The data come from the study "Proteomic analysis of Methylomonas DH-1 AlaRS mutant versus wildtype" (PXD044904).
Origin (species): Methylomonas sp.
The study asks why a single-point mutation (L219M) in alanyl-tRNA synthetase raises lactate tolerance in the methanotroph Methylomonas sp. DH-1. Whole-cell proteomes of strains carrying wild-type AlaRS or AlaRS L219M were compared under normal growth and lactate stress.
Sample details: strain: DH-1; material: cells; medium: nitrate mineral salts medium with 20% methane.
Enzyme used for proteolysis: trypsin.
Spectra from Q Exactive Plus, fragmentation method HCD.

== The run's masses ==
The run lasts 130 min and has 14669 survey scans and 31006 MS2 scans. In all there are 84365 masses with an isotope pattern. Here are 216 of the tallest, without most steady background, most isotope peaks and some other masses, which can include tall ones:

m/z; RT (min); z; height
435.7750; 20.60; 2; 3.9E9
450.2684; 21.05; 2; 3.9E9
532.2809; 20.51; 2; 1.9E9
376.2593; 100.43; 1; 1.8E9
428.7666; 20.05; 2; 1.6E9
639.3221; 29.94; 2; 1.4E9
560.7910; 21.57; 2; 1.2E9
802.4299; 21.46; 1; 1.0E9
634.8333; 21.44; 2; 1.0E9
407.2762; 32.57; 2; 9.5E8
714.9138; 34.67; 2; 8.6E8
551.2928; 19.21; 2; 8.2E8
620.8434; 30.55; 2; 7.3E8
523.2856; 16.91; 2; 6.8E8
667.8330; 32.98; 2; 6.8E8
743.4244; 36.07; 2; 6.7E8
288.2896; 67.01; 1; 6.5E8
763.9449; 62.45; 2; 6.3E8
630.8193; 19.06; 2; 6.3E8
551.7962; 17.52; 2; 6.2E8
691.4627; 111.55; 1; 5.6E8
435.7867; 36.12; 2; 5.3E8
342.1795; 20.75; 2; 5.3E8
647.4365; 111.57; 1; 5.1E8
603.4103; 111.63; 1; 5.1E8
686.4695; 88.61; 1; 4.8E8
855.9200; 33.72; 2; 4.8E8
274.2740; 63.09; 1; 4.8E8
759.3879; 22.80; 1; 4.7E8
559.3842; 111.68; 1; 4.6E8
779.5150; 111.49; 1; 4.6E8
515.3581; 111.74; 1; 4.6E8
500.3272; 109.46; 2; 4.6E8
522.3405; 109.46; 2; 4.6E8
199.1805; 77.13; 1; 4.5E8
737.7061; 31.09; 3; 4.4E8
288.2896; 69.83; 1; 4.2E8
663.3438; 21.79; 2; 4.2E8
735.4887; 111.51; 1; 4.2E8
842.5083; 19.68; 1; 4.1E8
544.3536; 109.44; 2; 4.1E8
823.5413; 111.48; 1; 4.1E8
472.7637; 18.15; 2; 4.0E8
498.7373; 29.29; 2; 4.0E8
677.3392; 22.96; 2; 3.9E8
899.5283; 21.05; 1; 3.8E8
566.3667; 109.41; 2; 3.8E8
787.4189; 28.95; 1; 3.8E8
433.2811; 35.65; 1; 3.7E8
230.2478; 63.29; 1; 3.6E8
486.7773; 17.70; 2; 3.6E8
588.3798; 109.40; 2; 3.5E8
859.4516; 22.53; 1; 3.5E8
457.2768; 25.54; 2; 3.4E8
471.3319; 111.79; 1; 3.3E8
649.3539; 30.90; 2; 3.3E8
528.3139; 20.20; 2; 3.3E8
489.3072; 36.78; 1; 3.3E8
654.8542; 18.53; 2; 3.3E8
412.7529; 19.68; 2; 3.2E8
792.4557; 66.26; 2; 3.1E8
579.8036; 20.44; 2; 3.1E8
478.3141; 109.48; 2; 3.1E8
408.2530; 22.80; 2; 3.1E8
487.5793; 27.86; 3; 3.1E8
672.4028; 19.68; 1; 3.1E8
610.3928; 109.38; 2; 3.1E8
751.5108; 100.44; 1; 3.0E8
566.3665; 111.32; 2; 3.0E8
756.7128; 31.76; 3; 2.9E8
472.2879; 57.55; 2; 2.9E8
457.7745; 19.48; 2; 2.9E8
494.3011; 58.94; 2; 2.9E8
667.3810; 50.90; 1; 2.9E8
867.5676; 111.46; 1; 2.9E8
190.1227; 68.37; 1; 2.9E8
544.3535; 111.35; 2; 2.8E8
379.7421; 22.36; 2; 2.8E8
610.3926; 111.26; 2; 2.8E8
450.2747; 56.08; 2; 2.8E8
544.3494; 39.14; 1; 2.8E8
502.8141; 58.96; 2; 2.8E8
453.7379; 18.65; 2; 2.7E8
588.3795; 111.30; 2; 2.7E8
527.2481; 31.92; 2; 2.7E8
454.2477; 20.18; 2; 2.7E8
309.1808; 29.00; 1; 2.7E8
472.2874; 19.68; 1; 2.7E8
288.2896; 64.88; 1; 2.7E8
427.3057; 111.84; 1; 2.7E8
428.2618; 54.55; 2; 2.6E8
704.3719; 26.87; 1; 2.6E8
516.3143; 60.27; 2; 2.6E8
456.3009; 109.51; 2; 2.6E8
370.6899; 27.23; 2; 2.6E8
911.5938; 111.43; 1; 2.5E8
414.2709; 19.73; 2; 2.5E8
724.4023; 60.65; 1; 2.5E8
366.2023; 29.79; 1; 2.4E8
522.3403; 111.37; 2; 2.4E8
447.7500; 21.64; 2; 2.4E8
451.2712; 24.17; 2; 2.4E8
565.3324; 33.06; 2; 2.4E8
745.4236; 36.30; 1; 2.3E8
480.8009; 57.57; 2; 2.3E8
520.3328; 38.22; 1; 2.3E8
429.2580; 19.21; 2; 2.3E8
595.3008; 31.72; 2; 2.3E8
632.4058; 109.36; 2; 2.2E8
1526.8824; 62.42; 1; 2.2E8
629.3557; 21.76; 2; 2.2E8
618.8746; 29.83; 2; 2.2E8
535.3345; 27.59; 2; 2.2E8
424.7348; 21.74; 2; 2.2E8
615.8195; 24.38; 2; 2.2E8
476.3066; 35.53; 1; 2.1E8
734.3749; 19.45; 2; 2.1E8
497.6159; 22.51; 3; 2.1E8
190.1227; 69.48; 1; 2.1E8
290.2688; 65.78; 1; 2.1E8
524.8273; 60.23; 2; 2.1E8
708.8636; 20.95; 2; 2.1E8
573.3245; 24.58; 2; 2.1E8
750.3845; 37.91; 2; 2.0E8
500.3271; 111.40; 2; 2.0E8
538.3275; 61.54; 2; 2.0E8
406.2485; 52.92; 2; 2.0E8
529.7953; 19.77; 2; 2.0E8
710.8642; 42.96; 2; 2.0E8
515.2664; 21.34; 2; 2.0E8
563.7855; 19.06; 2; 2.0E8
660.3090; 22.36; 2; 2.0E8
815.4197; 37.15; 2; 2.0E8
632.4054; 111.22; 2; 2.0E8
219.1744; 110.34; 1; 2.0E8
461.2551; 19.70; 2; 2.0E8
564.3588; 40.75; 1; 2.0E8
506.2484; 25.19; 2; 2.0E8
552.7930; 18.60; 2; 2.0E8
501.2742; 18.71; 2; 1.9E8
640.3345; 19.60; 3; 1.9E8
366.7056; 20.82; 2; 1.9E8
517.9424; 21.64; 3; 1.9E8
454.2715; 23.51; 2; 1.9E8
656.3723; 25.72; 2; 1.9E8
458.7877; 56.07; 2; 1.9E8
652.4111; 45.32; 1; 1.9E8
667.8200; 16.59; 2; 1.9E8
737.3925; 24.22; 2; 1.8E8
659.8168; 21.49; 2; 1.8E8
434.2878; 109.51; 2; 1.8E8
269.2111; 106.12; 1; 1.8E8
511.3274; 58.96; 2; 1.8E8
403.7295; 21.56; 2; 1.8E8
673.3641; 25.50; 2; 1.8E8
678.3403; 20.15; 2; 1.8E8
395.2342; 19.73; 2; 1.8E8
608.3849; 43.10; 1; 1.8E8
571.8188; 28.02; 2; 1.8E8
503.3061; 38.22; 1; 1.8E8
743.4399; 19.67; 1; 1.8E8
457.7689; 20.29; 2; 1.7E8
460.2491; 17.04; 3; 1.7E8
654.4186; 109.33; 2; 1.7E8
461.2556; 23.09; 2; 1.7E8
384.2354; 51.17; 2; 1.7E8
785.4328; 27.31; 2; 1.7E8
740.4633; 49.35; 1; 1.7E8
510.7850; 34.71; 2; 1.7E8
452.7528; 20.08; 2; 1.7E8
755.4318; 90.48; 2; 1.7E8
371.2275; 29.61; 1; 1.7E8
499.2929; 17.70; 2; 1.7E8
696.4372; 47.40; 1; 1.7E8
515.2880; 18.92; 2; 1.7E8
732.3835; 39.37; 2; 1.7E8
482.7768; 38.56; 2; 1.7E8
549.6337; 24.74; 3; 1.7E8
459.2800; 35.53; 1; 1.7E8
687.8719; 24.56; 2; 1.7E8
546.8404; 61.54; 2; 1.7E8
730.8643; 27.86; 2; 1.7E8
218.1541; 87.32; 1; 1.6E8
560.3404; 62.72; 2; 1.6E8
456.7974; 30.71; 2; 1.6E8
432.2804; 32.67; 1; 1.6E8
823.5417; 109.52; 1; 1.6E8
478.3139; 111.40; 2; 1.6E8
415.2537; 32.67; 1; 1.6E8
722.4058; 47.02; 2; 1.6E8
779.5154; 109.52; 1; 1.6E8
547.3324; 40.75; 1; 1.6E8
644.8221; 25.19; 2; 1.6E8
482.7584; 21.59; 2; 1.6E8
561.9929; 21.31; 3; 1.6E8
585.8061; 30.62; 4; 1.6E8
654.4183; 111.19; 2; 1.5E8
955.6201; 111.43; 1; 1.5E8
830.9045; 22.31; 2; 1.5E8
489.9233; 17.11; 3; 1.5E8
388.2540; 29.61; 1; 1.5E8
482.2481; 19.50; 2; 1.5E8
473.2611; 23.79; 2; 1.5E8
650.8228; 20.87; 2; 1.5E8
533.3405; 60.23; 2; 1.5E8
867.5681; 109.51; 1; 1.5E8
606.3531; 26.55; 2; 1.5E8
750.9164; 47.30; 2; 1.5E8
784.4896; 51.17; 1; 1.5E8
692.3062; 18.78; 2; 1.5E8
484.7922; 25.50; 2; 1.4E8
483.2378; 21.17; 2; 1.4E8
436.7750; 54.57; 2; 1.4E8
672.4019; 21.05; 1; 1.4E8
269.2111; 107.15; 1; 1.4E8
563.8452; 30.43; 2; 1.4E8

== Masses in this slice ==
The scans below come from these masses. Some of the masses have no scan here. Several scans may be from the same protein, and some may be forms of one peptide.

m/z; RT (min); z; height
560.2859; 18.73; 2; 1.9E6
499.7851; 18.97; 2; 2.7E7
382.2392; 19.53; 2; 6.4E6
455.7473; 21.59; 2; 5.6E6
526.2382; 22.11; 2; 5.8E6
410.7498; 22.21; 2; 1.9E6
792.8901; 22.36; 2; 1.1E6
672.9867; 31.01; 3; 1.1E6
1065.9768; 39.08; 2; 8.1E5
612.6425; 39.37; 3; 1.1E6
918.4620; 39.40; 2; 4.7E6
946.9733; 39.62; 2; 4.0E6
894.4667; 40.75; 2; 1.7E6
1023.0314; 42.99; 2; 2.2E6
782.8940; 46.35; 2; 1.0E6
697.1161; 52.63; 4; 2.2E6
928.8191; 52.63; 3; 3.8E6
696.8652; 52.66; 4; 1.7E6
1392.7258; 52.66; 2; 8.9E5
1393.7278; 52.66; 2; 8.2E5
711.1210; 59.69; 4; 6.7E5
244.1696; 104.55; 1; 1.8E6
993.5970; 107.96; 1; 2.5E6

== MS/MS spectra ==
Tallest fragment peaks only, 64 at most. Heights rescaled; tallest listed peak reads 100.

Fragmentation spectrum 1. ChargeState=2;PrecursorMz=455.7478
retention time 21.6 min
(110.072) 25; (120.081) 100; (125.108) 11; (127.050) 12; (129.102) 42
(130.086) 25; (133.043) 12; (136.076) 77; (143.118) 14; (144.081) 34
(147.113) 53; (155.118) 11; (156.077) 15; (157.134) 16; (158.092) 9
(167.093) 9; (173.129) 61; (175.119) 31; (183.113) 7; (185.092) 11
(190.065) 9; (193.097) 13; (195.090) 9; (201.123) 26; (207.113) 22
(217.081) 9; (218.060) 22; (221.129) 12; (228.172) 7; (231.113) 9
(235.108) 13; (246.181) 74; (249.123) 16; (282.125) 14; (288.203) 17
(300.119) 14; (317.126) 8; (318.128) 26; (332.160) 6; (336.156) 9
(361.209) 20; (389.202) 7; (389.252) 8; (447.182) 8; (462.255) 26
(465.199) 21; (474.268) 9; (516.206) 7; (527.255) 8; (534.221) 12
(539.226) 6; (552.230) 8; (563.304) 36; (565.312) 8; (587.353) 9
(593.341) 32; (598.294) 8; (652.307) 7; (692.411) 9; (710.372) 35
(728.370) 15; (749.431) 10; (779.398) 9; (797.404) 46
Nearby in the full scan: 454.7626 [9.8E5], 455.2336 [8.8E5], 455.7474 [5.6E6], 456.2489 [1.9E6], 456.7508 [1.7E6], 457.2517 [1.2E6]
Annotated peaks:
147.11 → y1 +K
246.18 → y2 +V
361.21 → y3 +D
462.26 → y4 +T
563.30 → y5 +T
710.37 → y6 +F
797.40 → y7 +S
201.12 → b2 +LS
129.10 → y1-H2O
130.09 → y1-NH3
228.17 → y2-H2O
779.40 → y7-H2O
183.11 → b2-H2O
173.13 → a2
207.11 → int(SF-CO)
217.08 → int(TD)
221.13 → int(FT-CO)
231.11 → int(FT-H2O)
235.11 → int(SF)
249.12 → int(FT)
300.12 → int(TTD-H2O)
318.13 → int(TTD)
336.16 → int(SFT)
465.20 → int(FTTD)
120.08 → immonium F
Likeliest peptide: LSFTTDVK
Probability: 99%
Protein: UDP-glucose 6-dehydrogenase (A1507_03630, A0A177N005, Methylomonas koyamae)

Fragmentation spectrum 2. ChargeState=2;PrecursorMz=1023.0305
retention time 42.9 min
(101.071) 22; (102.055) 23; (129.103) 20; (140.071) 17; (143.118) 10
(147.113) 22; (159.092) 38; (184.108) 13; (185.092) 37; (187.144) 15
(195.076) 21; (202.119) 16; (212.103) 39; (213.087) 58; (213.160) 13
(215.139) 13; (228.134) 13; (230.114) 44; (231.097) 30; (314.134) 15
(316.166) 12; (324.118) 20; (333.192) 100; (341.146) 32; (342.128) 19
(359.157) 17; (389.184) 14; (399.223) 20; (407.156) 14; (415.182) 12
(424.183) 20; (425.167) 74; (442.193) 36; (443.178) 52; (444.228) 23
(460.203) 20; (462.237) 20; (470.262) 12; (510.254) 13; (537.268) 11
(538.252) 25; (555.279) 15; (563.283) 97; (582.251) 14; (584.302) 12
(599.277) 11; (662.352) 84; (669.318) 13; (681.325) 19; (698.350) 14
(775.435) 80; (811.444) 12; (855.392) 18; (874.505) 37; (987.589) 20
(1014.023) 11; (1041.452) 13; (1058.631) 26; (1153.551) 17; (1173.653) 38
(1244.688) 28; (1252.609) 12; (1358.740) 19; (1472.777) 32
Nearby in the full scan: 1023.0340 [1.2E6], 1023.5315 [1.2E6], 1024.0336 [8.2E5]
Annotated peaks:
147.11 → y1 +K
333.19 → y2 +W
462.24 → y3 +E
563.28 → y4 +T
662.35 → y5 +V
775.44 → y6 +I
874.51 → y7 +V
987.59 → y8 +L
1058.63 → y9 +A
1173.65 → y10 +D
1244.69 → y11 +A
1358.74 → y12 +N
1472.78 → y13 +N
230.11 → b2 +QT
359.16 → b3 +E
460.20 → b4 +T
129.10 → y1-H2O
316.17 → y2-NH3
444.23 → y3-H2O
212.10 → b2-H2O
213.09 → b2-NH3
341.15 → b3-H2O
342.13 → b3-NH3
442.19 → b4-H2O
443.18 → b4-NH3
555.28 → b5-H2O
669.32 → b6-H2O
855.39 → b8-NH3
1041.45 → b10-NH3
1153.55 → b11-H2O
1252.61 → b12-H2O
101.07 → a1
202.12 → a2
1014.02 → parent-H2O 2+
187.14 → int(TL-CO)
213.16 → int(LV)
215.14 → int(TL)
228.13 → int(LN)
231.10 → int(TE)
399.22 → int(DALV)
102.06 → immonium E
159.09 → immonium W
Likeliest peptide: QTETLNNADALVIVTEWK
Probability: 99%
Protein: a variant or close relative of UDP-glucose 6-dehydrogenase (A1507_03630, A0A177N005, Methylomonas koyamae)

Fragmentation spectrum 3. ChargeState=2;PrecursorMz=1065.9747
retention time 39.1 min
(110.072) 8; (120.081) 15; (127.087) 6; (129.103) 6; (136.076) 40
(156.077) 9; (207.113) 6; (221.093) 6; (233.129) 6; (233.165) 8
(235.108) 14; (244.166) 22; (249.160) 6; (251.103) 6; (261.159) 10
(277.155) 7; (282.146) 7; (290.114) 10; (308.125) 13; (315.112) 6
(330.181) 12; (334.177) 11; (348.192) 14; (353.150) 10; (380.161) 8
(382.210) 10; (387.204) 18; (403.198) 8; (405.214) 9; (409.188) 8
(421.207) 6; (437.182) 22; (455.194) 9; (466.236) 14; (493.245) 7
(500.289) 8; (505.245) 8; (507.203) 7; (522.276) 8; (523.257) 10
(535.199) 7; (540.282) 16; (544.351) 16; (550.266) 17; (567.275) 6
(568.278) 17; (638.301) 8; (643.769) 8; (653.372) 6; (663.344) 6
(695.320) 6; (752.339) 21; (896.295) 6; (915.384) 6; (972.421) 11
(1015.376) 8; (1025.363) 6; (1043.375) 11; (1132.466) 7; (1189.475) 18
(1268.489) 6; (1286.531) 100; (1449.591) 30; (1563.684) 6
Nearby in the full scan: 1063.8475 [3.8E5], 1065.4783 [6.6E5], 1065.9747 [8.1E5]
Annotated peaks:
244.17 → y2 +PK
638.30 → y5 +SC[Carbamidomethyl]F
695.32 → y6 +G
752.34 → y7 +G
972.42 → y9 +GY
1132.47 → y10 +C[Carbamidomethyl]
1189.48 → y11 +G
1286.53 → y12 +P
643.77 → y12 2+
1449.59 → y13 +Y
334.18 → b3 +IGY
421.21 → b4 +S
568.28 → b5 +F
129.10 → y1-H2O
403.20 → b4-H2O
550.27 → b5-H2O
663.34 → b6-H2O
540.28 → a5
207.11 → int(SF-CO)
221.09 → int(GY)
233.17 → int(FI-CO)
235.11 → int(SF)
249.16 → int(IY-CO)
251.10 → int(YS)
261.16 → int(FI)
277.16 → int(IY)
290.11 → int(GYS-H2O)
308.13 → int(GYS)
315.11 → int(PGC[Carbamidomethyl])
330.18 → int(SFI-H2O)
348.19 → int(SFI)
455.19 → int(GYSF)
535.20 → int(PGC[Carbamidomethyl]GY)
120.08 → immonium F
136.08 → immonium Y
Likeliest peptide: IGYSFIYPGC[Carbamidomethyl]GYGGSC[Carbamidomethyl]FPK picked at isotope +1
Probability: 99%
Protein: UDP-glucose 6-dehydrogenase (A1507_03630, A0A177N005, Methylomonas koyamae)

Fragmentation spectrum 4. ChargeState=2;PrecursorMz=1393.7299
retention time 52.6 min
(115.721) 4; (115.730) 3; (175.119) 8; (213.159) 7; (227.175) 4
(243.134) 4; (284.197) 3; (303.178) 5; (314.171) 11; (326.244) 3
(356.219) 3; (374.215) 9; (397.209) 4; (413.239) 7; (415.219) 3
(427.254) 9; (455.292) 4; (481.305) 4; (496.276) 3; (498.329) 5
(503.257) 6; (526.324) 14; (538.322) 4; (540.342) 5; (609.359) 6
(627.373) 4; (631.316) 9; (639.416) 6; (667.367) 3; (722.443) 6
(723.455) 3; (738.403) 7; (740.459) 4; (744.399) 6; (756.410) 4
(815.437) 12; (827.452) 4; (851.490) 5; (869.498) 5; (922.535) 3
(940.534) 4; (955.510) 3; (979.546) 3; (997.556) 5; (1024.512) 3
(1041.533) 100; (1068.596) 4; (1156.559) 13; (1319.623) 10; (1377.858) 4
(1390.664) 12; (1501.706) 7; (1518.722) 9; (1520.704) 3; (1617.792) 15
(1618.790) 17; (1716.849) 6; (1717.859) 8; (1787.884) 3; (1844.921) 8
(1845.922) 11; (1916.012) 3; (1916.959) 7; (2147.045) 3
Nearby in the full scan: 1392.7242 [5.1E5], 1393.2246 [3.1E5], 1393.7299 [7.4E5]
Annotated peaks:
175.12 → y1 +R
303.18 → y2 +Q
374.22 → y3 +A
503.26 → y4 +E
631.32 → y5 +Q
744.40 → y6 +L
815.44 → y7 +A
1041.53 → y9 +PE
1156.56 → y10 +D
1319.62 → y11 +Y
1390.66 → y12 +A
1518.72 → y13 +Q
1617.79 → y14 +V
1716.85 → y15 +V
1787.88 → y16 +A
1844.92 → y17 +G
213.16 → b2 +VL
326.24 → b3 +L
526.32 → b5 +EA
740.46 → b7 +LT
869.50 → b8 +E
940.53 → b9 +A
997.56 → b10 +G
1068.60 → b11 +A
1024.51 → y9-NH3
722.44 → b7-H2O
851.49 → b8-H2O
979.55 → b10-H2O
498.33 → a5
227.18 → int(LL)
243.13 → int(LE)
314.17 → int(LEA)
356.22 → int(LLE)
415.22 → int(EALT)
427.25 → int(LLEA)
1618.79 → y14 M+1
1717.86 → y15 M+1
1845.92 → y17 M+1
Likeliest peptide: VLLEALTEAGAVVQAYDPEALQEAQR picked at isotope +2
Probability: 99%
Protein: UDP-glucose 6-dehydrogenase (A1507_03630, A0A177N005, Methylomonas koyamae)

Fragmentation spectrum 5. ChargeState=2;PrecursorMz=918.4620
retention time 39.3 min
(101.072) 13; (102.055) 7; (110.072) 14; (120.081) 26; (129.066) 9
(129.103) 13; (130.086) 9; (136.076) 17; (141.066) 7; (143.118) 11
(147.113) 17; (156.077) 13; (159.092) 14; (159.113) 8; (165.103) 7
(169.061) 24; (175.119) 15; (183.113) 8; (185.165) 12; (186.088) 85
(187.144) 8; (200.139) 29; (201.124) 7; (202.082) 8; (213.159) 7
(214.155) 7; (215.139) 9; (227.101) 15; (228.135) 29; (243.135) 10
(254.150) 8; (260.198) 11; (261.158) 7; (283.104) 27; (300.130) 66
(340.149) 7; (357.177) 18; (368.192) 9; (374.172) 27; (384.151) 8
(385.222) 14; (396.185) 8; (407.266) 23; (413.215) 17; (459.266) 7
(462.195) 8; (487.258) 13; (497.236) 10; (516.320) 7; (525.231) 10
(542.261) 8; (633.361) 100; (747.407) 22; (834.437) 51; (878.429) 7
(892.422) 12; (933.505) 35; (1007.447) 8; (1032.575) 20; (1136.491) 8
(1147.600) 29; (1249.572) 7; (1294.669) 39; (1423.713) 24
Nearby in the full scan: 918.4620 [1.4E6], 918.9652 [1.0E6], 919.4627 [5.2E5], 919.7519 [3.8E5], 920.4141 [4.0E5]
Annotated peaks:
147.11 → y1 +K
260.20 → y2 +L
407.27 → y3 +F
633.36 → y5 +PE
747.41 → y6 +N
834.44 → y7 +S
933.51 → y8 +V
1032.58 → y9 +V
1147.60 → y10 +D
1294.67 → y11 +F
1423.71 → y12 +E
186.09 → b2 +GQ
300.13 → b3 +N
413.22 → b4 +L
542.26 → b5 +E
129.10 → y1-H2O
130.09 → y1-NH3
169.06 → b2-NH3
283.10 → b3-NH3
396.19 → b4-NH3
525.23 → b5-NH3
385.22 → a4
200.14 → int(NL-CO)
202.08 → int(SN)
215.14 → int(LE-CO)
227.10 → int(PE)
228.14 → int(NL)
243.14 → int(LE)
261.16 → int(FL)
357.18 → int(NLE)
374.17 → int(PEF)
487.26 → int(PEFL)
101.07 → immonium Q
102.06 → immonium E
120.08 → immonium F
Likeliest peptide: GQNLEFDVVSNPEFLK
Probability: 99%
Protein: a variant or close relative of UDP-glucose 6-dehydrogenase (A1507_03630, A0A177N005, Methylomonas koyamae)

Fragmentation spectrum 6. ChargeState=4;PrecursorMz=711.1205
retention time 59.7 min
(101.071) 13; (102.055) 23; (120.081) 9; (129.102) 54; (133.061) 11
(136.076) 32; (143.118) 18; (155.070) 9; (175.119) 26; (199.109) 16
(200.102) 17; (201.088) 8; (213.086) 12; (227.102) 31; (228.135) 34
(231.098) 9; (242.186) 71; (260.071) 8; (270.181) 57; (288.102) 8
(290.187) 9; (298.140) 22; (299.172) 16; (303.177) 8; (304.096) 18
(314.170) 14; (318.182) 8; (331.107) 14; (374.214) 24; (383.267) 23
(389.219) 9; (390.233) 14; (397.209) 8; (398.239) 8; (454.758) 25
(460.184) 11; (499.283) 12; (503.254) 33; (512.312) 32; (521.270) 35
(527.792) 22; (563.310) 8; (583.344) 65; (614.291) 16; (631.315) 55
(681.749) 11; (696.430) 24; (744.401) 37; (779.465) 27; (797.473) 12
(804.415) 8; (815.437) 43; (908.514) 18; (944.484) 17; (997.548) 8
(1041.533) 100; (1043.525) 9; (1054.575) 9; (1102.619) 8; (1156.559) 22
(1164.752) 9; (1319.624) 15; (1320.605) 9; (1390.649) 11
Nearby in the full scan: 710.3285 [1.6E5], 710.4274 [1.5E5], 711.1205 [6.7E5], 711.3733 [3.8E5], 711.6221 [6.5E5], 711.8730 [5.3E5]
Annotated peaks:
175.12 → y1 +R
303.18 → y2 +Q
374.21 → y3 +A
503.25 → y4 +E
631.32 → y5 +Q
744.40 → y6 +L
815.44 → y7 +A
944.48 → y8 +E
1041.53 → y9 +P
521.27 → y9 2+
1156.56 → y10 +D
1319.62 → y11 +Y
1390.65 → y12 +A
270.18 → b2 +[Carbamidomethyl]-VL
383.27 → b3 +L
512.31 → b4 +E
583.34 → b5 +A
696.43 → b6 +L
797.47 → b7 +T
997.55 → b9 +EA
1054.58 → b10 +G
614.29 → y5-NH3
779.47 → b7-H2O
908.51 → b8-H2O
129.10 → a1
242.19 → a2
199.11 → int(PE-CO)
200.10 → int(QA)
201.09 → int(EA)
213.09 → int(DP)
227.10 → int(PE)
228.14 → int(VQ)
231.10 → int(TE)
298.14 → int(PEA)
299.17 → int(VQA)
314.17 → int(LEA)
398.24 → int(AVVQ)
101.07 → immonium Q
102.06 → immonium E
136.08 → immonium Y
Likeliest peptide: [Carbamidomethyl]-VLLEALTEAGAVVQAYDPEALQEAQR
Probability: 70%
Protein: UDP-glucose 6-dehydrogenase (A1507_03630, A0A177N005, Methylomonas koyamae), if the peptide is right

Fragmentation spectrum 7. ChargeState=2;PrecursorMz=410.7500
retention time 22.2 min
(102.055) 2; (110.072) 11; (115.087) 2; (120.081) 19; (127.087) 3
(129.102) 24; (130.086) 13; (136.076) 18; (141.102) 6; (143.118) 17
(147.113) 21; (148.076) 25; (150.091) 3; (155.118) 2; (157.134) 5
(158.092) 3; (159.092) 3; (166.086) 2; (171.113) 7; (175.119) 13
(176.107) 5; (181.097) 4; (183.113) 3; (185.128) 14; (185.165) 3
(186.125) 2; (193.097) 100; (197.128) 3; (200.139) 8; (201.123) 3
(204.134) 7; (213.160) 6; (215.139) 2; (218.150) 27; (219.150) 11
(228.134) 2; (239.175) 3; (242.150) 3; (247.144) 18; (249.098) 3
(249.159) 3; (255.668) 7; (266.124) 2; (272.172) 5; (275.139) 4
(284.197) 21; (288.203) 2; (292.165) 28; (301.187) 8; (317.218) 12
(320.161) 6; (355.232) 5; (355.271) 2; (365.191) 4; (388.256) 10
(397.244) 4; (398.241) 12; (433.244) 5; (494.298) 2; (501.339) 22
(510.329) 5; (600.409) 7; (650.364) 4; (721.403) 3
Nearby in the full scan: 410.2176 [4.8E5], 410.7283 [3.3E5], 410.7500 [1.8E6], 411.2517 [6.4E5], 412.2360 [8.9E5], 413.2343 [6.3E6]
Annotated peaks:
147.11 → y1 +K
218.15 → y2 +A
317.22 → y3 +V
388.26 → y4 +A
501.34 → y5 +L
600.41 → y6 +V
320.16 → b2 +[Carbamidomethyl]-YV
433.24 → b3 +L
129.10 → y1-H2O
130.09 → y1-NH3
200.14 → y2-H2O
201.12 → y2-NH3
193.10 → a1
292.17 → a2
143.12 → int(AV-CO)
157.13 → int(LA-CO)
171.11 → int(AV)
185.13 → int(LA)
185.17 → int(VL-CO)
213.16 → int(VL)
242.15 → int(AVA)
284.20 → int(VLA)
355.23 → int(LAVA)
136.08 → immonium Y
Likeliest peptide: [Carbamidomethyl]-YVLAVAK
Probability: 90%
Protein: UDP-glucose 6-dehydrogenase (A1507_03630, A0A177N005, Methylomonas koyamae)

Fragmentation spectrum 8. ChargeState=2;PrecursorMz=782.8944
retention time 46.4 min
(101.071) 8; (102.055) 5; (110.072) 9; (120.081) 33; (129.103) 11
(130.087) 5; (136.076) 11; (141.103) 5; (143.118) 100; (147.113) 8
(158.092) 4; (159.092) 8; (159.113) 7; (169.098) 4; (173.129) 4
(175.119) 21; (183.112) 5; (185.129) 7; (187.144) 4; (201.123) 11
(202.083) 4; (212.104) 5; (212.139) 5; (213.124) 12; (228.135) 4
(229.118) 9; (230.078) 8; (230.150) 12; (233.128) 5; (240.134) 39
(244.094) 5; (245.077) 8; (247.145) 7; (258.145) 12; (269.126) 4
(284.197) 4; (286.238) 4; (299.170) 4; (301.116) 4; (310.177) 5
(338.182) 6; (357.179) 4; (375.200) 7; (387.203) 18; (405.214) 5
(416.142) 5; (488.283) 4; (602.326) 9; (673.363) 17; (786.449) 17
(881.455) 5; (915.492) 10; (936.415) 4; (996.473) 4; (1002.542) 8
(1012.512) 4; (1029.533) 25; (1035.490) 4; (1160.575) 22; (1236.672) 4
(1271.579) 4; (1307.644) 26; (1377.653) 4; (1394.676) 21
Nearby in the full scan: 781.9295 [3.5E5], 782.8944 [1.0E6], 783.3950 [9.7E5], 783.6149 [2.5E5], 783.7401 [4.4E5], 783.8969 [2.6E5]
Annotated peaks:
175.12 → y1 +R
375.20 → y3 +AE
488.28 → y4 +L
602.33 → y5 +N
673.36 → y6 +A
786.45 → y7 +L
915.49 → y8 +E
1029.53 → y9 +N
1160.58 → y10 +M
1307.64 → y11 +F
1394.68 → y12 +S
258.15 → b2 +[Carbamidomethyl]-IS
405.21 → b3 +F
158.09 → y1-NH3
1012.51 → y9-NH3
1377.65 → y12-NH3
240.13 → b2-H2O
387.20 → b3-H2O
143.12 → a1
230.15 → a2
185.13 → int(LA)
228.14 → int(NL)
244.09 → int(NE)
299.17 → int(LAN)
357.18 → int(NEL)
102.06 → immonium E
120.08 → immonium F
Likeliest peptide: [Carbamidomethyl]-ISFMNELANLAER
Probability: 85%
Protein: UDP-glucose 6-dehydrogenase (A1507_03630, A0A177N005, Methylomonas koyamae)

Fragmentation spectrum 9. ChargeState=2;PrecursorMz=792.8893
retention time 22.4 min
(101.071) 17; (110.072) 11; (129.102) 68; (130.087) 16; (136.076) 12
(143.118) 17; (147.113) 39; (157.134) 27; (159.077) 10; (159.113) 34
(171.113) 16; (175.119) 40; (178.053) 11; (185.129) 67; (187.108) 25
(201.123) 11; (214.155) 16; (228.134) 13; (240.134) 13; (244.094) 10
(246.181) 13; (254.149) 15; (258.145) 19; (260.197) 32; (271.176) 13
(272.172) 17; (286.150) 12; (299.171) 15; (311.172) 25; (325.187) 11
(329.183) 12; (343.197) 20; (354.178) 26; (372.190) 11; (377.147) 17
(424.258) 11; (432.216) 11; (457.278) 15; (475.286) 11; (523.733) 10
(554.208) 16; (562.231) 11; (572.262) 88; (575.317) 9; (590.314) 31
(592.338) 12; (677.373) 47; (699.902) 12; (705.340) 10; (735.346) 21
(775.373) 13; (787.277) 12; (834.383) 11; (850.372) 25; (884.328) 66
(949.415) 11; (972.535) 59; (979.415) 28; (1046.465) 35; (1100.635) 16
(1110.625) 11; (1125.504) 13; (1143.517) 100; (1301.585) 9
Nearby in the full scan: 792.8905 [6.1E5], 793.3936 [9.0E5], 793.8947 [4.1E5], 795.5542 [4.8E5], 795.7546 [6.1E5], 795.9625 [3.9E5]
Annotated peaks:
147.11 → y1 +K
260.20 → y2 +L
590.31 → y6
705.34 → y7 +D
834.38 → y8 +E
949.42 → y9 +D
1046.47 → y10 +P
523.73 → y10 2+
1143.52 → y11 +P
572.26 → y11 2+
1301.59 → y13 +GT
185.13 → b2 +IA
129.10 → y1-H2O
130.09 → y1-NH3
1125.50 → y11-H2O
424.26 → b5-H2O
157.13 → a2
228.13 → int(AVG)
240.13 → int(VGT-H2O)
258.15 → int(VGT)
329.18 → int(AVGT)
554.21 → int(PPDED)
Likeliest peptide: IAVGTPPDEDGSADLK
Probability: 99%
Protein: UDP-glucose 6-dehydrogenase (A1507_03630, A0A177N005, Methylomonas koyamae)

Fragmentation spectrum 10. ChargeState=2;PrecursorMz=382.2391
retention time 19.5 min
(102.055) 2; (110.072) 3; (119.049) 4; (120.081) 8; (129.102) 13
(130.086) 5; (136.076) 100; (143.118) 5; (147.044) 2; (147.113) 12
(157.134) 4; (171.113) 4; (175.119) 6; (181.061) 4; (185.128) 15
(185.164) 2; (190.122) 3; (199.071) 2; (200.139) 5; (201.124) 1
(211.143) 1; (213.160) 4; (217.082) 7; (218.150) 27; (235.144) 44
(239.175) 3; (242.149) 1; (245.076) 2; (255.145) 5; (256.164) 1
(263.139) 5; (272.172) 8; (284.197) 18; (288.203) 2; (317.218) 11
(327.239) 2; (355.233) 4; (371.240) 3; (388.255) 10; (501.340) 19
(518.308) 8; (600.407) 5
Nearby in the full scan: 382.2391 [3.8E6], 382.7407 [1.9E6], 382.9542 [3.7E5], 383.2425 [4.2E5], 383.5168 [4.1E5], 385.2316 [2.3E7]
Compared with scan 7, the neutral mass is about 57.02 Da lighter. Shared peaks include scan 7's y1, y2, y3, y4, y5 and y6. Moved by the same mass: scan 7's b2 to 263.14.
Annotated peaks:
147.11 → y1 +K
218.15 → y2 +A
317.22 → y3 +V
388.26 → y4 +A
501.34 → y5 +L
600.41 → y6 +V
263.14 → b2 +YV
129.10 → y1-H2O
130.09 → y1-NH3
200.14 → y2-H2O
201.12 → y2-NH3
235.14 → a2
143.12 → int(AV-CO)
157.13 → int(LA-CO)
171.11 → int(AV)
185.13 → int(LA)
185.16 → int(VL-CO)
213.16 → int(VL)
242.15 → int(AVA)
284.20 → int(VLA)
355.23 → int(LAVA)
136.08 → immonium Y
Likeliest peptide: YVLAVAK
Probability: 99%
Protein: UDP-glucose 6-dehydrogenase (A1507_03630, A0A177N005, Methylomonas koyamae)

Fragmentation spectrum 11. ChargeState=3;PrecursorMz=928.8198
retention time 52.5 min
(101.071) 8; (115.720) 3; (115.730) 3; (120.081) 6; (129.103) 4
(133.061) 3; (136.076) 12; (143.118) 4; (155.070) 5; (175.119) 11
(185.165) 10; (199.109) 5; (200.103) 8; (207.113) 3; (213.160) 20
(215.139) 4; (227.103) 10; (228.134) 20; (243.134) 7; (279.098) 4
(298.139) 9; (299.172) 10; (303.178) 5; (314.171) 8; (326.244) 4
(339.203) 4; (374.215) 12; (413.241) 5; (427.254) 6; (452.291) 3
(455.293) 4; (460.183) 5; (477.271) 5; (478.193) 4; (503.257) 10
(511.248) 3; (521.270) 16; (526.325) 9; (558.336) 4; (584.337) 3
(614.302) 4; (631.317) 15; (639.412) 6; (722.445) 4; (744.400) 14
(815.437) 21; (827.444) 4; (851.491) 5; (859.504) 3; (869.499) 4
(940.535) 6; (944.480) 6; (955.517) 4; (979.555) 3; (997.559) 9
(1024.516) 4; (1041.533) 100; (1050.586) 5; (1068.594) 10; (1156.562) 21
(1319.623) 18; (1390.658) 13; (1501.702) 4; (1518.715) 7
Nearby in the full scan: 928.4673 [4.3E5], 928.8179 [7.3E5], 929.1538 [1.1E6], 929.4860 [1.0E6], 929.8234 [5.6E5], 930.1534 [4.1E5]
Annotated peaks:
175.12 → y1 +R
303.18 → y2 +Q
374.22 → y3 +A
503.26 → y4 +E
631.32 → y5 +Q
744.40 → y6 +L
815.44 → y7 +A
944.48 → y8 +E
1041.53 → y9 +P
521.27 → y9 2+
1156.56 → y10 +D
1319.62 → y11 +Y
1390.66 → y12 +A
1518.72 → y13 +Q
213.16 → b2 +VL
326.24 → b3 +L
526.33 → b5 +EA
639.41 → b6 +L
869.50 → b8 +TE
940.54 → b9 +A
997.56 → b10 +G
1068.59 → b11 +A
1501.70 → y13-NH3
722.45 → b7-H2O
851.49 → b8-H2O
979.56 → b10-H2O
1050.59 → b11-H2O
185.17 → a2
199.11 → int(PE-CO)
200.10 → int(QA)
215.14 → int(LT)
227.10 → int(PE)
228.13 → int(VQ)
243.13 → int(LE)
279.10 → int(YD)
298.14 → int(PEA)
299.17 → int(VQA)
314.17 → int(LEA)
427.25 → int(LLEA)
478.19 → int(QAYD)
101.07 → immonium Q
136.08 → immonium Y
Likeliest peptide: VLLEALTEAGAVVQAYDPEALQEAQR
Probability: 99%
Protein: UDP-glucose 6-dehydrogenase (A1507_03630, A0A177N005, Methylomonas koyamae)

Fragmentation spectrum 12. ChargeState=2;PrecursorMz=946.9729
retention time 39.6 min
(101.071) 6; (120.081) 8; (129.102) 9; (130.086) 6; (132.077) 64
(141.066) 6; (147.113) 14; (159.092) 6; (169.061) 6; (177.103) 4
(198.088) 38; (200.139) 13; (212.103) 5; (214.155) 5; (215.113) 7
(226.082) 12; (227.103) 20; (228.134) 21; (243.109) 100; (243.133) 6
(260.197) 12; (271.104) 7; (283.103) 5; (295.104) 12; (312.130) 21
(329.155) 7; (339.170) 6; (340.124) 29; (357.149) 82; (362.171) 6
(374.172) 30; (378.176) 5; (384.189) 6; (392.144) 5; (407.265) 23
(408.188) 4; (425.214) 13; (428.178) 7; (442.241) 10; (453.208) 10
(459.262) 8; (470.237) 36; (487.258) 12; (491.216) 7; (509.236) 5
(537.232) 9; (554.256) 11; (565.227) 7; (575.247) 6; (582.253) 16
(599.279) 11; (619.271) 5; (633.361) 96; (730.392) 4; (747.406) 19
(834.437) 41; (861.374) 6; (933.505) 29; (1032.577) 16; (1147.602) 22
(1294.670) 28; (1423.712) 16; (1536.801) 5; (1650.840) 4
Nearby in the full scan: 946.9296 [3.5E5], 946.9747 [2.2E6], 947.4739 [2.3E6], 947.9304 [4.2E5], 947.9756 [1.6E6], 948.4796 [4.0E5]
Against scan 5, the neutral mass is about 57.02 Da heavier. The peaks in common include that scan's y5, y6, y7, y8, y9, y10, y11 and y12. Shifted by that mass: that scan's b2 to 243.11, b3 to 357.15, b4 to 470.24, b5 to 599.28.
Annotated peaks:
147.11 → y1 +K
260.20 → y2 +L
407.27 → y3 +F
633.36 → y5 +PE
747.41 → y6 +N
834.44 → y7 +S
933.51 → y8 +V
1032.58 → y9 +V
1147.60 → y10 +D
1294.67 → y11 +F
1423.71 → y12 +E
1536.80 → y13 +L
1650.84 → y14 +N
243.11 → b2 +[Carbamidomethyl]-GQ
357.15 → b3 +N
470.24 → b4 +L
599.28 → b5 +E
861.37 → b7 +FD
129.10 → y1-H2O
130.09 → y1-NH3
226.08 → b2-NH3
340.12 → b3-NH3
453.21 → b4-NH3
582.25 → b5-NH3
215.11 → a2
329.16 → a3
442.24 → a4
200.14 → int(NL-CO)
212.10 → int(NP)
227.10 → int(PE)
228.13 → int(NL)
243.13 → int(LE)
362.17 → int(FDV)
374.17 → int(PEF)
392.14 → int(EFD)
428.18 → int(SNPE)
487.26 → int(PEFL)
491.22 → int(EFDV)
101.07 → immonium Q
120.08 → immonium F
Likeliest peptide: [Carbamidomethyl]-GQNLEFDVVSNPEFLK
Probability: 50%
Protein: a variant or close relative of UDP-glucose 6-dehydrogenase (A1507_03630, A0A177N005, Methylomonas koyamae), if the peptide is right

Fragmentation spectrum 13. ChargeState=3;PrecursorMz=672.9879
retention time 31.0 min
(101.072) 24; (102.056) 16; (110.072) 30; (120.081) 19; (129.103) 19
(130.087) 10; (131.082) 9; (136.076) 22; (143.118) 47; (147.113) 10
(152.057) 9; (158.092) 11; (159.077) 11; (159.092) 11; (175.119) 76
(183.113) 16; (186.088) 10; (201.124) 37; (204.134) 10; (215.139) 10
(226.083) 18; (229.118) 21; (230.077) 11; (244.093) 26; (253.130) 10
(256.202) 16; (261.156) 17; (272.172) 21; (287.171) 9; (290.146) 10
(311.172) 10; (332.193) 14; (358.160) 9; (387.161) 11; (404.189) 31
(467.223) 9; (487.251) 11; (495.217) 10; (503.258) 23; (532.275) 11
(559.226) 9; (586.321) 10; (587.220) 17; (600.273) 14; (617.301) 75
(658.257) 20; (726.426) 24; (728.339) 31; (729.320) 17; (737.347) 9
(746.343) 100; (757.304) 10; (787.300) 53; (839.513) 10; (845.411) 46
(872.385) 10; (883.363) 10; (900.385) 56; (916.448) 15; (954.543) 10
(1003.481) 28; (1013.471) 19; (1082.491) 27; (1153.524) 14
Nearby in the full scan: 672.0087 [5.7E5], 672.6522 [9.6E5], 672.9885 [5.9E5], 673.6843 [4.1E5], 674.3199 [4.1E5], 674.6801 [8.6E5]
Annotated peaks:
175.12 → y1 +R
290.15 → y2 +D
404.19 → y3 +N
503.26 → y4 +V
617.30 → y5 +N
746.34 → y6 +E
845.41 → y7 +V
916.45 → y8 +A
1003.48 → y9 +S
230.08 → b2 +DN
587.22 → b5 +GYH
658.26 → b6 +A
787.30 → b7 +E
900.39 → b8 +L
1013.47 → b9 +L
158.09 → y1-NH3
387.16 → y3-NH3
600.27 → y5-NH3
728.34 → y6-H2O
729.32 → y6-NH3
883.36 → b8-NH3
1082.49 → b10-H2O
1153.52 → b11-H2O
559.23 → a5
872.39 → a8
131.08 → int(SA-CO)
159.08 → int(SA)
183.11 → int(LS-H2O)
201.12 → int(LS)
226.08 → int(EN-H2O)
229.12 → int(VE)
244.09 → int(EN)
102.06 → immonium E
110.07 → immonium H
136.08 → immonium Y
Likeliest peptide: DNGYHAELLSAVENVNDR picked at isotope +1
Probability: 99%
Protein: UDP-glucose 6-dehydrogenase (A1507_03630, A0A177N005, Methylomonas koyamae)

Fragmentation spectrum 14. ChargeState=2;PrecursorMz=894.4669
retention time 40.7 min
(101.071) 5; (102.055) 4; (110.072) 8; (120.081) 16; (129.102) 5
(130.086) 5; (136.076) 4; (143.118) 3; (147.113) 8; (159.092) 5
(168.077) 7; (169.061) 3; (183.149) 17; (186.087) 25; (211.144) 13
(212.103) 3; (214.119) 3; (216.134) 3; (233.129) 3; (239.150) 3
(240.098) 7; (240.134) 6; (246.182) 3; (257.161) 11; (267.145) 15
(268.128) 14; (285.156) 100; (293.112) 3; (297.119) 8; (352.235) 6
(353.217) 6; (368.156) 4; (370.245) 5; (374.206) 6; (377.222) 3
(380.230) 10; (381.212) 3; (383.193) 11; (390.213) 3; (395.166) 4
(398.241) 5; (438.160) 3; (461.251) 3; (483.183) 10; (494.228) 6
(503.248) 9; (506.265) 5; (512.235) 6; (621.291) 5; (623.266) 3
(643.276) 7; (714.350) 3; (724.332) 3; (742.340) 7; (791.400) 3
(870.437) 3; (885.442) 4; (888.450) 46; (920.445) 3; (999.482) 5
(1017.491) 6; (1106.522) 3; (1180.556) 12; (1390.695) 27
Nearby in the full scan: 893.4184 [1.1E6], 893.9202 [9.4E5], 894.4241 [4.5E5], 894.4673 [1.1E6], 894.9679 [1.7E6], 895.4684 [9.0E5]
Annotated peaks:
147.11 → y1 +K
246.18 → y2 +V
377.22 → y3 +M
506.27 → y4 +E
621.29 → y5 +D
791.40 → y7 +GL
888.45 → y8 +P
1017.49 → y9 +E
1180.56 → y10 +Y
1390.70 → y12 +PI
186.09 → b2 +QG
285.16 → b3 +V
398.24 → b4 +I
129.10 → y1-H2O
130.09 → y1-NH3
870.44 → y8-H2O
999.48 → y9-H2O
168.08 → b2-H2O
169.06 → b2-NH3
267.15 → b3-H2O
268.13 → b3-NH3
380.23 → b4-H2O
381.21 → b4-NH3
101.07 → a1
257.16 → a3
370.25 → a4
183.15 → int(IP-CO)
211.14 → int(IP)
293.11 → int(YE)
374.21 → int(PIY)
383.19 → int(PGLD)
503.25 → int(PIYE)
512.24 → int(PGLDE)
643.28 → int(PGLDEM)
102.06 → immonium E
136.08 → immonium Y
Likeliest peptide: QGVIPIYEPGLDEMVK
Probability: 99%
Protein: a variant or close relative of UDP-glucose 6-dehydrogenase (A1507_03630, A0A177N005, Methylomonas koyamae)

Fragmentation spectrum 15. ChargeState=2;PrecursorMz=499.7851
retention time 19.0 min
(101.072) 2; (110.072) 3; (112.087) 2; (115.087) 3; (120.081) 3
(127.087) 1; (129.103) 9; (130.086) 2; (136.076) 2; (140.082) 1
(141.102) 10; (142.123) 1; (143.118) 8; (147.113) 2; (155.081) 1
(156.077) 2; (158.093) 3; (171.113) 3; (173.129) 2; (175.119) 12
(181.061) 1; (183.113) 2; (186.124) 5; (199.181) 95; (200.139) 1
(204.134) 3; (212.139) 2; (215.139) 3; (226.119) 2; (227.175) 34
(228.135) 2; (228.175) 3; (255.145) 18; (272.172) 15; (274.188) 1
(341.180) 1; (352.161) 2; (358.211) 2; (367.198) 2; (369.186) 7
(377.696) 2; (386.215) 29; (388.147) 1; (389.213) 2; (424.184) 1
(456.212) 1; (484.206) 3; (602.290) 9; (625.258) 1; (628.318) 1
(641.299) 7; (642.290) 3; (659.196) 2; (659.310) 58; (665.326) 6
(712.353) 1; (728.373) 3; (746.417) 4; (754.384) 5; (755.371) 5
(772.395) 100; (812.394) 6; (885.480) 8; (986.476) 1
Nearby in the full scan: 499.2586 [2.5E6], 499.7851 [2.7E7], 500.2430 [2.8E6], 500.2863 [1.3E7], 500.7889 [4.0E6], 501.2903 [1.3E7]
Annotated peaks:
175.12 → y1 +R
272.17 → y2 +P
386.22 → y3 +N
602.29 → y5 +TD
659.31 → y6 +G
772.40 → y7 +I
885.48 → y8 +I
227.18 → b2 +II
158.09 → y1-NH3
255.15 → y2-NH3
369.19 → y3-NH3
641.30 → y6-H2O
642.29 → y6-NH3
754.38 → y7-H2O
755.37 → y7-NH3
377.70 → y7-H2O 2+
199.18 → a2
143.12 → int(IG-CO)
171.11 → int(IG)
388.15 → int(GTDN)
112.09 → immonium R-NH3
Likeliest peptide: IIIGTDNPR
Probability: 99%
Protein: UDP-glucose 6-dehydrogenase (A1507_03630, A0A177N005, Methylomonas koyamae)

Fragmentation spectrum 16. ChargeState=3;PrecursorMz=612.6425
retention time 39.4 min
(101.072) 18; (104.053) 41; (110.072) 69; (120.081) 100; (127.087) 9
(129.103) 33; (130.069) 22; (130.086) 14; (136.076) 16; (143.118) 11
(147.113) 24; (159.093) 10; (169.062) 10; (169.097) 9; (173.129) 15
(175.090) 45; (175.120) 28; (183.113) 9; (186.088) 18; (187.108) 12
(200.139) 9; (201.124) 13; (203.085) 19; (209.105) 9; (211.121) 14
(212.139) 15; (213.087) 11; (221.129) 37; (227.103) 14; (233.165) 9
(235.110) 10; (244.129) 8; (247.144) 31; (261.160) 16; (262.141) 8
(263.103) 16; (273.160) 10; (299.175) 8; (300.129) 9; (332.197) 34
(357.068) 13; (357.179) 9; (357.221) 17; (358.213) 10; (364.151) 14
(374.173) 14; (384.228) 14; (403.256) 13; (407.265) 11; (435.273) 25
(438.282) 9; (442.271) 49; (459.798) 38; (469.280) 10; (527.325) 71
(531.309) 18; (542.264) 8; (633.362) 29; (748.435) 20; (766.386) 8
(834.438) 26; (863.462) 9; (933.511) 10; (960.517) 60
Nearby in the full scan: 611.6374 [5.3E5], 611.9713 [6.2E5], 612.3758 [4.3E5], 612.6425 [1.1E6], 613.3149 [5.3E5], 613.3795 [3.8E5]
Same neutral mass as scan 5, in a different charge state and at about the same time. Shared peaks include that scan's b2, b3, b5, y1, y3, y5, y7 and y8.
Annotated peaks:
147.11 → y1 +K
407.27 → y3 +FL
633.36 → y5 +PE
834.44 → y7 +SN
933.51 → y8 +V
186.09 → b2 +GQ
300.13 → b3 +N
542.26 → b5 +LE
129.10 → y1-H2O
130.09 → y1-NH3
169.06 → b2-NH3
101.07 → immonium Q
120.08 → immonium F
Likeliest peptide: GQNLEFDVVSNPEFLK
Probability: 99%
Protein: a variant or close relative of UDP-glucose 6-dehydrogenase (A1507_03630, A0A177N005, Methylomonas koyamae)

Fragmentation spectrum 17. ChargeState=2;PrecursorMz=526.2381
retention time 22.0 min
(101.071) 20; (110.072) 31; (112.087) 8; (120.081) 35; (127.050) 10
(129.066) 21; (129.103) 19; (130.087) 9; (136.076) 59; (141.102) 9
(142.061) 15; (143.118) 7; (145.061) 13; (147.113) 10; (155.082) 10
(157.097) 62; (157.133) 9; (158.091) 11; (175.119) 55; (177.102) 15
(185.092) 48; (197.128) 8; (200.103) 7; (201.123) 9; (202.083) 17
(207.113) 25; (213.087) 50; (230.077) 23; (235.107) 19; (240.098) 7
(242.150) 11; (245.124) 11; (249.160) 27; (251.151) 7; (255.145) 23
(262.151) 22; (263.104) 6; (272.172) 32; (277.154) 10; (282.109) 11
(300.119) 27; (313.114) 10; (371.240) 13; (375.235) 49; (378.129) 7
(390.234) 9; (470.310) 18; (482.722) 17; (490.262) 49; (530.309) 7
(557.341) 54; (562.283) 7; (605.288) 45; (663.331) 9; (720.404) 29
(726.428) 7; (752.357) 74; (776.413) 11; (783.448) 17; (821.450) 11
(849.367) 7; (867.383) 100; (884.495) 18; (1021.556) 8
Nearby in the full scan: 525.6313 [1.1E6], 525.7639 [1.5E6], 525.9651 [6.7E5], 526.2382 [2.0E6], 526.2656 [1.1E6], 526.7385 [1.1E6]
Annotated peaks:
175.12 → y1 +R
262.15 → y2 +S
375.24 → y3 +L
490.26 → y4 +D
605.29 → y5 +D
752.36 → y6 +F
867.38 → y7 +D
482.72 → y8 2+ +P
185.09 → b2 +SP
300.12 → b3 +D
158.09 → y1-NH3
245.12 → y2-NH3
849.37 → y7-H2O
282.11 → b3-H2O
157.10 → a2
201.12 → int(LS)
213.09 → int(PD)
235.11 → int(DF-CO)
263.10 → int(DF)
378.13 → int(DFD)
112.09 → immonium R-NH3
120.08 → immonium F
Likeliest peptide: SPDFDDLSR
Probability: 99%
Protein: UDP-glucose 6-dehydrogenase (A1507_03630, A0A177N005, Methylomonas koyamae)

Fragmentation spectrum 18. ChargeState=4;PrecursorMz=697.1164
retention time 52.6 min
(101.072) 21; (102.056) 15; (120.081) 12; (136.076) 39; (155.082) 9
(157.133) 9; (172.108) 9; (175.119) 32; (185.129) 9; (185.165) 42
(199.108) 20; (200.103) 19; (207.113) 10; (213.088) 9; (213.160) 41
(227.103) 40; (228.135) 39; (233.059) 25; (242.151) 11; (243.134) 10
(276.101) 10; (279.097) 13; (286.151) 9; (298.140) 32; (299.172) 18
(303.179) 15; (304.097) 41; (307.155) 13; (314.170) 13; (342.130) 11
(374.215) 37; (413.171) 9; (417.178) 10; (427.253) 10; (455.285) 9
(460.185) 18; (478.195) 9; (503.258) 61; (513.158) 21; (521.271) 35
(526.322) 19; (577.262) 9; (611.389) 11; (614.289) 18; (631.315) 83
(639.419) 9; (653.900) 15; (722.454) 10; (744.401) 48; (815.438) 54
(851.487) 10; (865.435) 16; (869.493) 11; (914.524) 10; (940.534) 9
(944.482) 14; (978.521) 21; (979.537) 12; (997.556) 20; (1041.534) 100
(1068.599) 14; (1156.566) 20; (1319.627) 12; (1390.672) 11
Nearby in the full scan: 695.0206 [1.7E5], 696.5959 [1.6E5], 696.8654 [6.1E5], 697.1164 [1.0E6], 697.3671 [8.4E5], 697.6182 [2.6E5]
Annotated peaks:
175.12 → y1 +R
303.18 → y2 +Q
374.22 → y3 +A
503.26 → y4 +E
631.32 → y5 +Q
744.40 → y6 +L
815.44 → y7 +A
944.48 → y8 +E
1041.53 → y9 +P
521.27 → y9 2+
1156.57 → y10 +D
1319.63 → y11 +Y
1390.67 → y12 +A
213.16 → b2 +VL
455.29 → b4 +LE
526.32 → b5 +A
869.49 → b8 +LTE
940.53 → b9 +A
997.56 → b10 +G
1068.60 → b11 +A
286.15 → y2-NH3
614.29 → y5-NH3
307.16 → y5-H2O 2+
722.45 → b7-H2O
851.49 → b8-H2O
979.54 → b10-H2O
185.17 → a2
157.13 → int(AL-CO)
172.11 → int(QA-CO)
185.13 → int(AL)
199.11 → int(PE-CO)
200.10 → int(QA)
213.09 → int(DP)
227.10 → int(PE)
228.14 → int(VQ)
242.15 → int(LQ)
243.13 → int(LE)
279.10 → int(YD)
298.14 → int(PEA)
299.17 → int(VQA)
314.17 → int(LEA)
342.13 → int(DPE)
413.17 → int(DPEA)
427.25 → int(LLEA)
478.20 → int(QAYD)
101.07 → immonium Q
102.06 → immonium E
136.08 → immonium Y
Likeliest peptide: VLLEALTEAGAVVQAYDPEALQEAQR picked at isotope +1
Probability: 99%
Protein: UDP-glucose 6-dehydrogenase (A1507_03630, A0A177N005, Methylomonas koyamae)

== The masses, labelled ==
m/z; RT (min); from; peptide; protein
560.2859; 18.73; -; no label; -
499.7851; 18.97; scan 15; IIIGTDNPR; UDP-glucose 6-dehydrogenase (A0A177N005)
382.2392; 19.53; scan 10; YVLAVAK; UDP-glucose 6-dehydrogenase (A0A177N005)
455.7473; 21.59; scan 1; LSFTTDVK; UDP-glucose 6-dehydrogenase (A0A177N005)
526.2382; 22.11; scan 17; SPDFDDLSR; UDP-glucose 6-dehydrogenase (A0A177N005)
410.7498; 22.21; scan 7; [Carbamidomethyl]-YVLAVAK; UDP-glucose 6-dehydrogenase (A0A177N005)
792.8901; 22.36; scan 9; IAVGTPPDEDGSADLK; UDP-glucose 6-dehydrogenase (A0A177N005)
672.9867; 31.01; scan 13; DNGYHAELLSAVENVNDR picked at isotope +1; UDP-glucose 6-dehydrogenase (A0A177N005)
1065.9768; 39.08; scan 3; IGYSFIYPGC[Carbamidomethyl]GYGGSC[Carbamidomethyl]FPK picked at isotope +1; UDP-glucose 6-dehydrogenase (A0A177N005)
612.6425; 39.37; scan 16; GQNLEFDVVSNPEFLK; a variant or close relative of UDP-glucose 6-dehydrogenase (A0A177N005)
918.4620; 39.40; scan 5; GQNLEFDVVSNPEFLK; a variant or close relative of UDP-glucose 6-dehydrogenase (A0A177N005)
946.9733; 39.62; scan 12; [Carbamidomethyl]-GQNLEFDVVSNPEFLK (uncertain); a variant or close relative of UDP-glucose 6-dehydrogenase (A0A177N005), if the peptide is right
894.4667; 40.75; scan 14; QGVIPIYEPGLDEMVK; a variant or close relative of UDP-glucose 6-dehydrogenase (A0A177N005)
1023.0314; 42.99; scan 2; QTETLNNADALVIVTEWK; a variant or close relative of UDP-glucose 6-dehydrogenase (A0A177N005)
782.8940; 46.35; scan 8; [Carbamidomethyl]-ISFMNELANLAER; UDP-glucose 6-dehydrogenase (A0A177N005)
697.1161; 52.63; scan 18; VLLEALTEAGAVVQAYDPEALQEAQR picked at isotope +1; UDP-glucose 6-dehydrogenase (A0A177N005)
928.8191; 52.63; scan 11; VLLEALTEAGAVVQAYDPEALQEAQR; UDP-glucose 6-dehydrogenase (A0A177N005)
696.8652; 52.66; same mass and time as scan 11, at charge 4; VLLEALTEAGAVVQAYDPEALQEAQR; UDP-glucose 6-dehydrogenase (A0A177N005)
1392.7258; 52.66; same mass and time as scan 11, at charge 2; VLLEALTEAGAVVQAYDPEALQEAQR; UDP-glucose 6-dehydrogenase (A0A177N005)
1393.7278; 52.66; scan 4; VLLEALTEAGAVVQAYDPEALQEAQR picked at isotope +2; UDP-glucose 6-dehydrogenase (A0A177N005)
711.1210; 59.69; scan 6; [Carbamidomethyl]-VLLEALTEAGAVVQAYDPEALQEAQR (uncertain); UDP-glucose 6-dehydrogenase (A0A177N005), if the peptide is right
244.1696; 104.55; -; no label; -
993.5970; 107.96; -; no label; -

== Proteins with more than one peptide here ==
- Scans 1, 2, 3, 4, 5, 7, 8, 9, 10, 11, 13, 14, 15, 16, 17 and 18: 12 peptides of UDP-glucose 6-dehydrogenase (A1507_03630, A0A177N005, Methylomonas koyamae) or of its close relatives. Scans 6 and 12 may belong here too.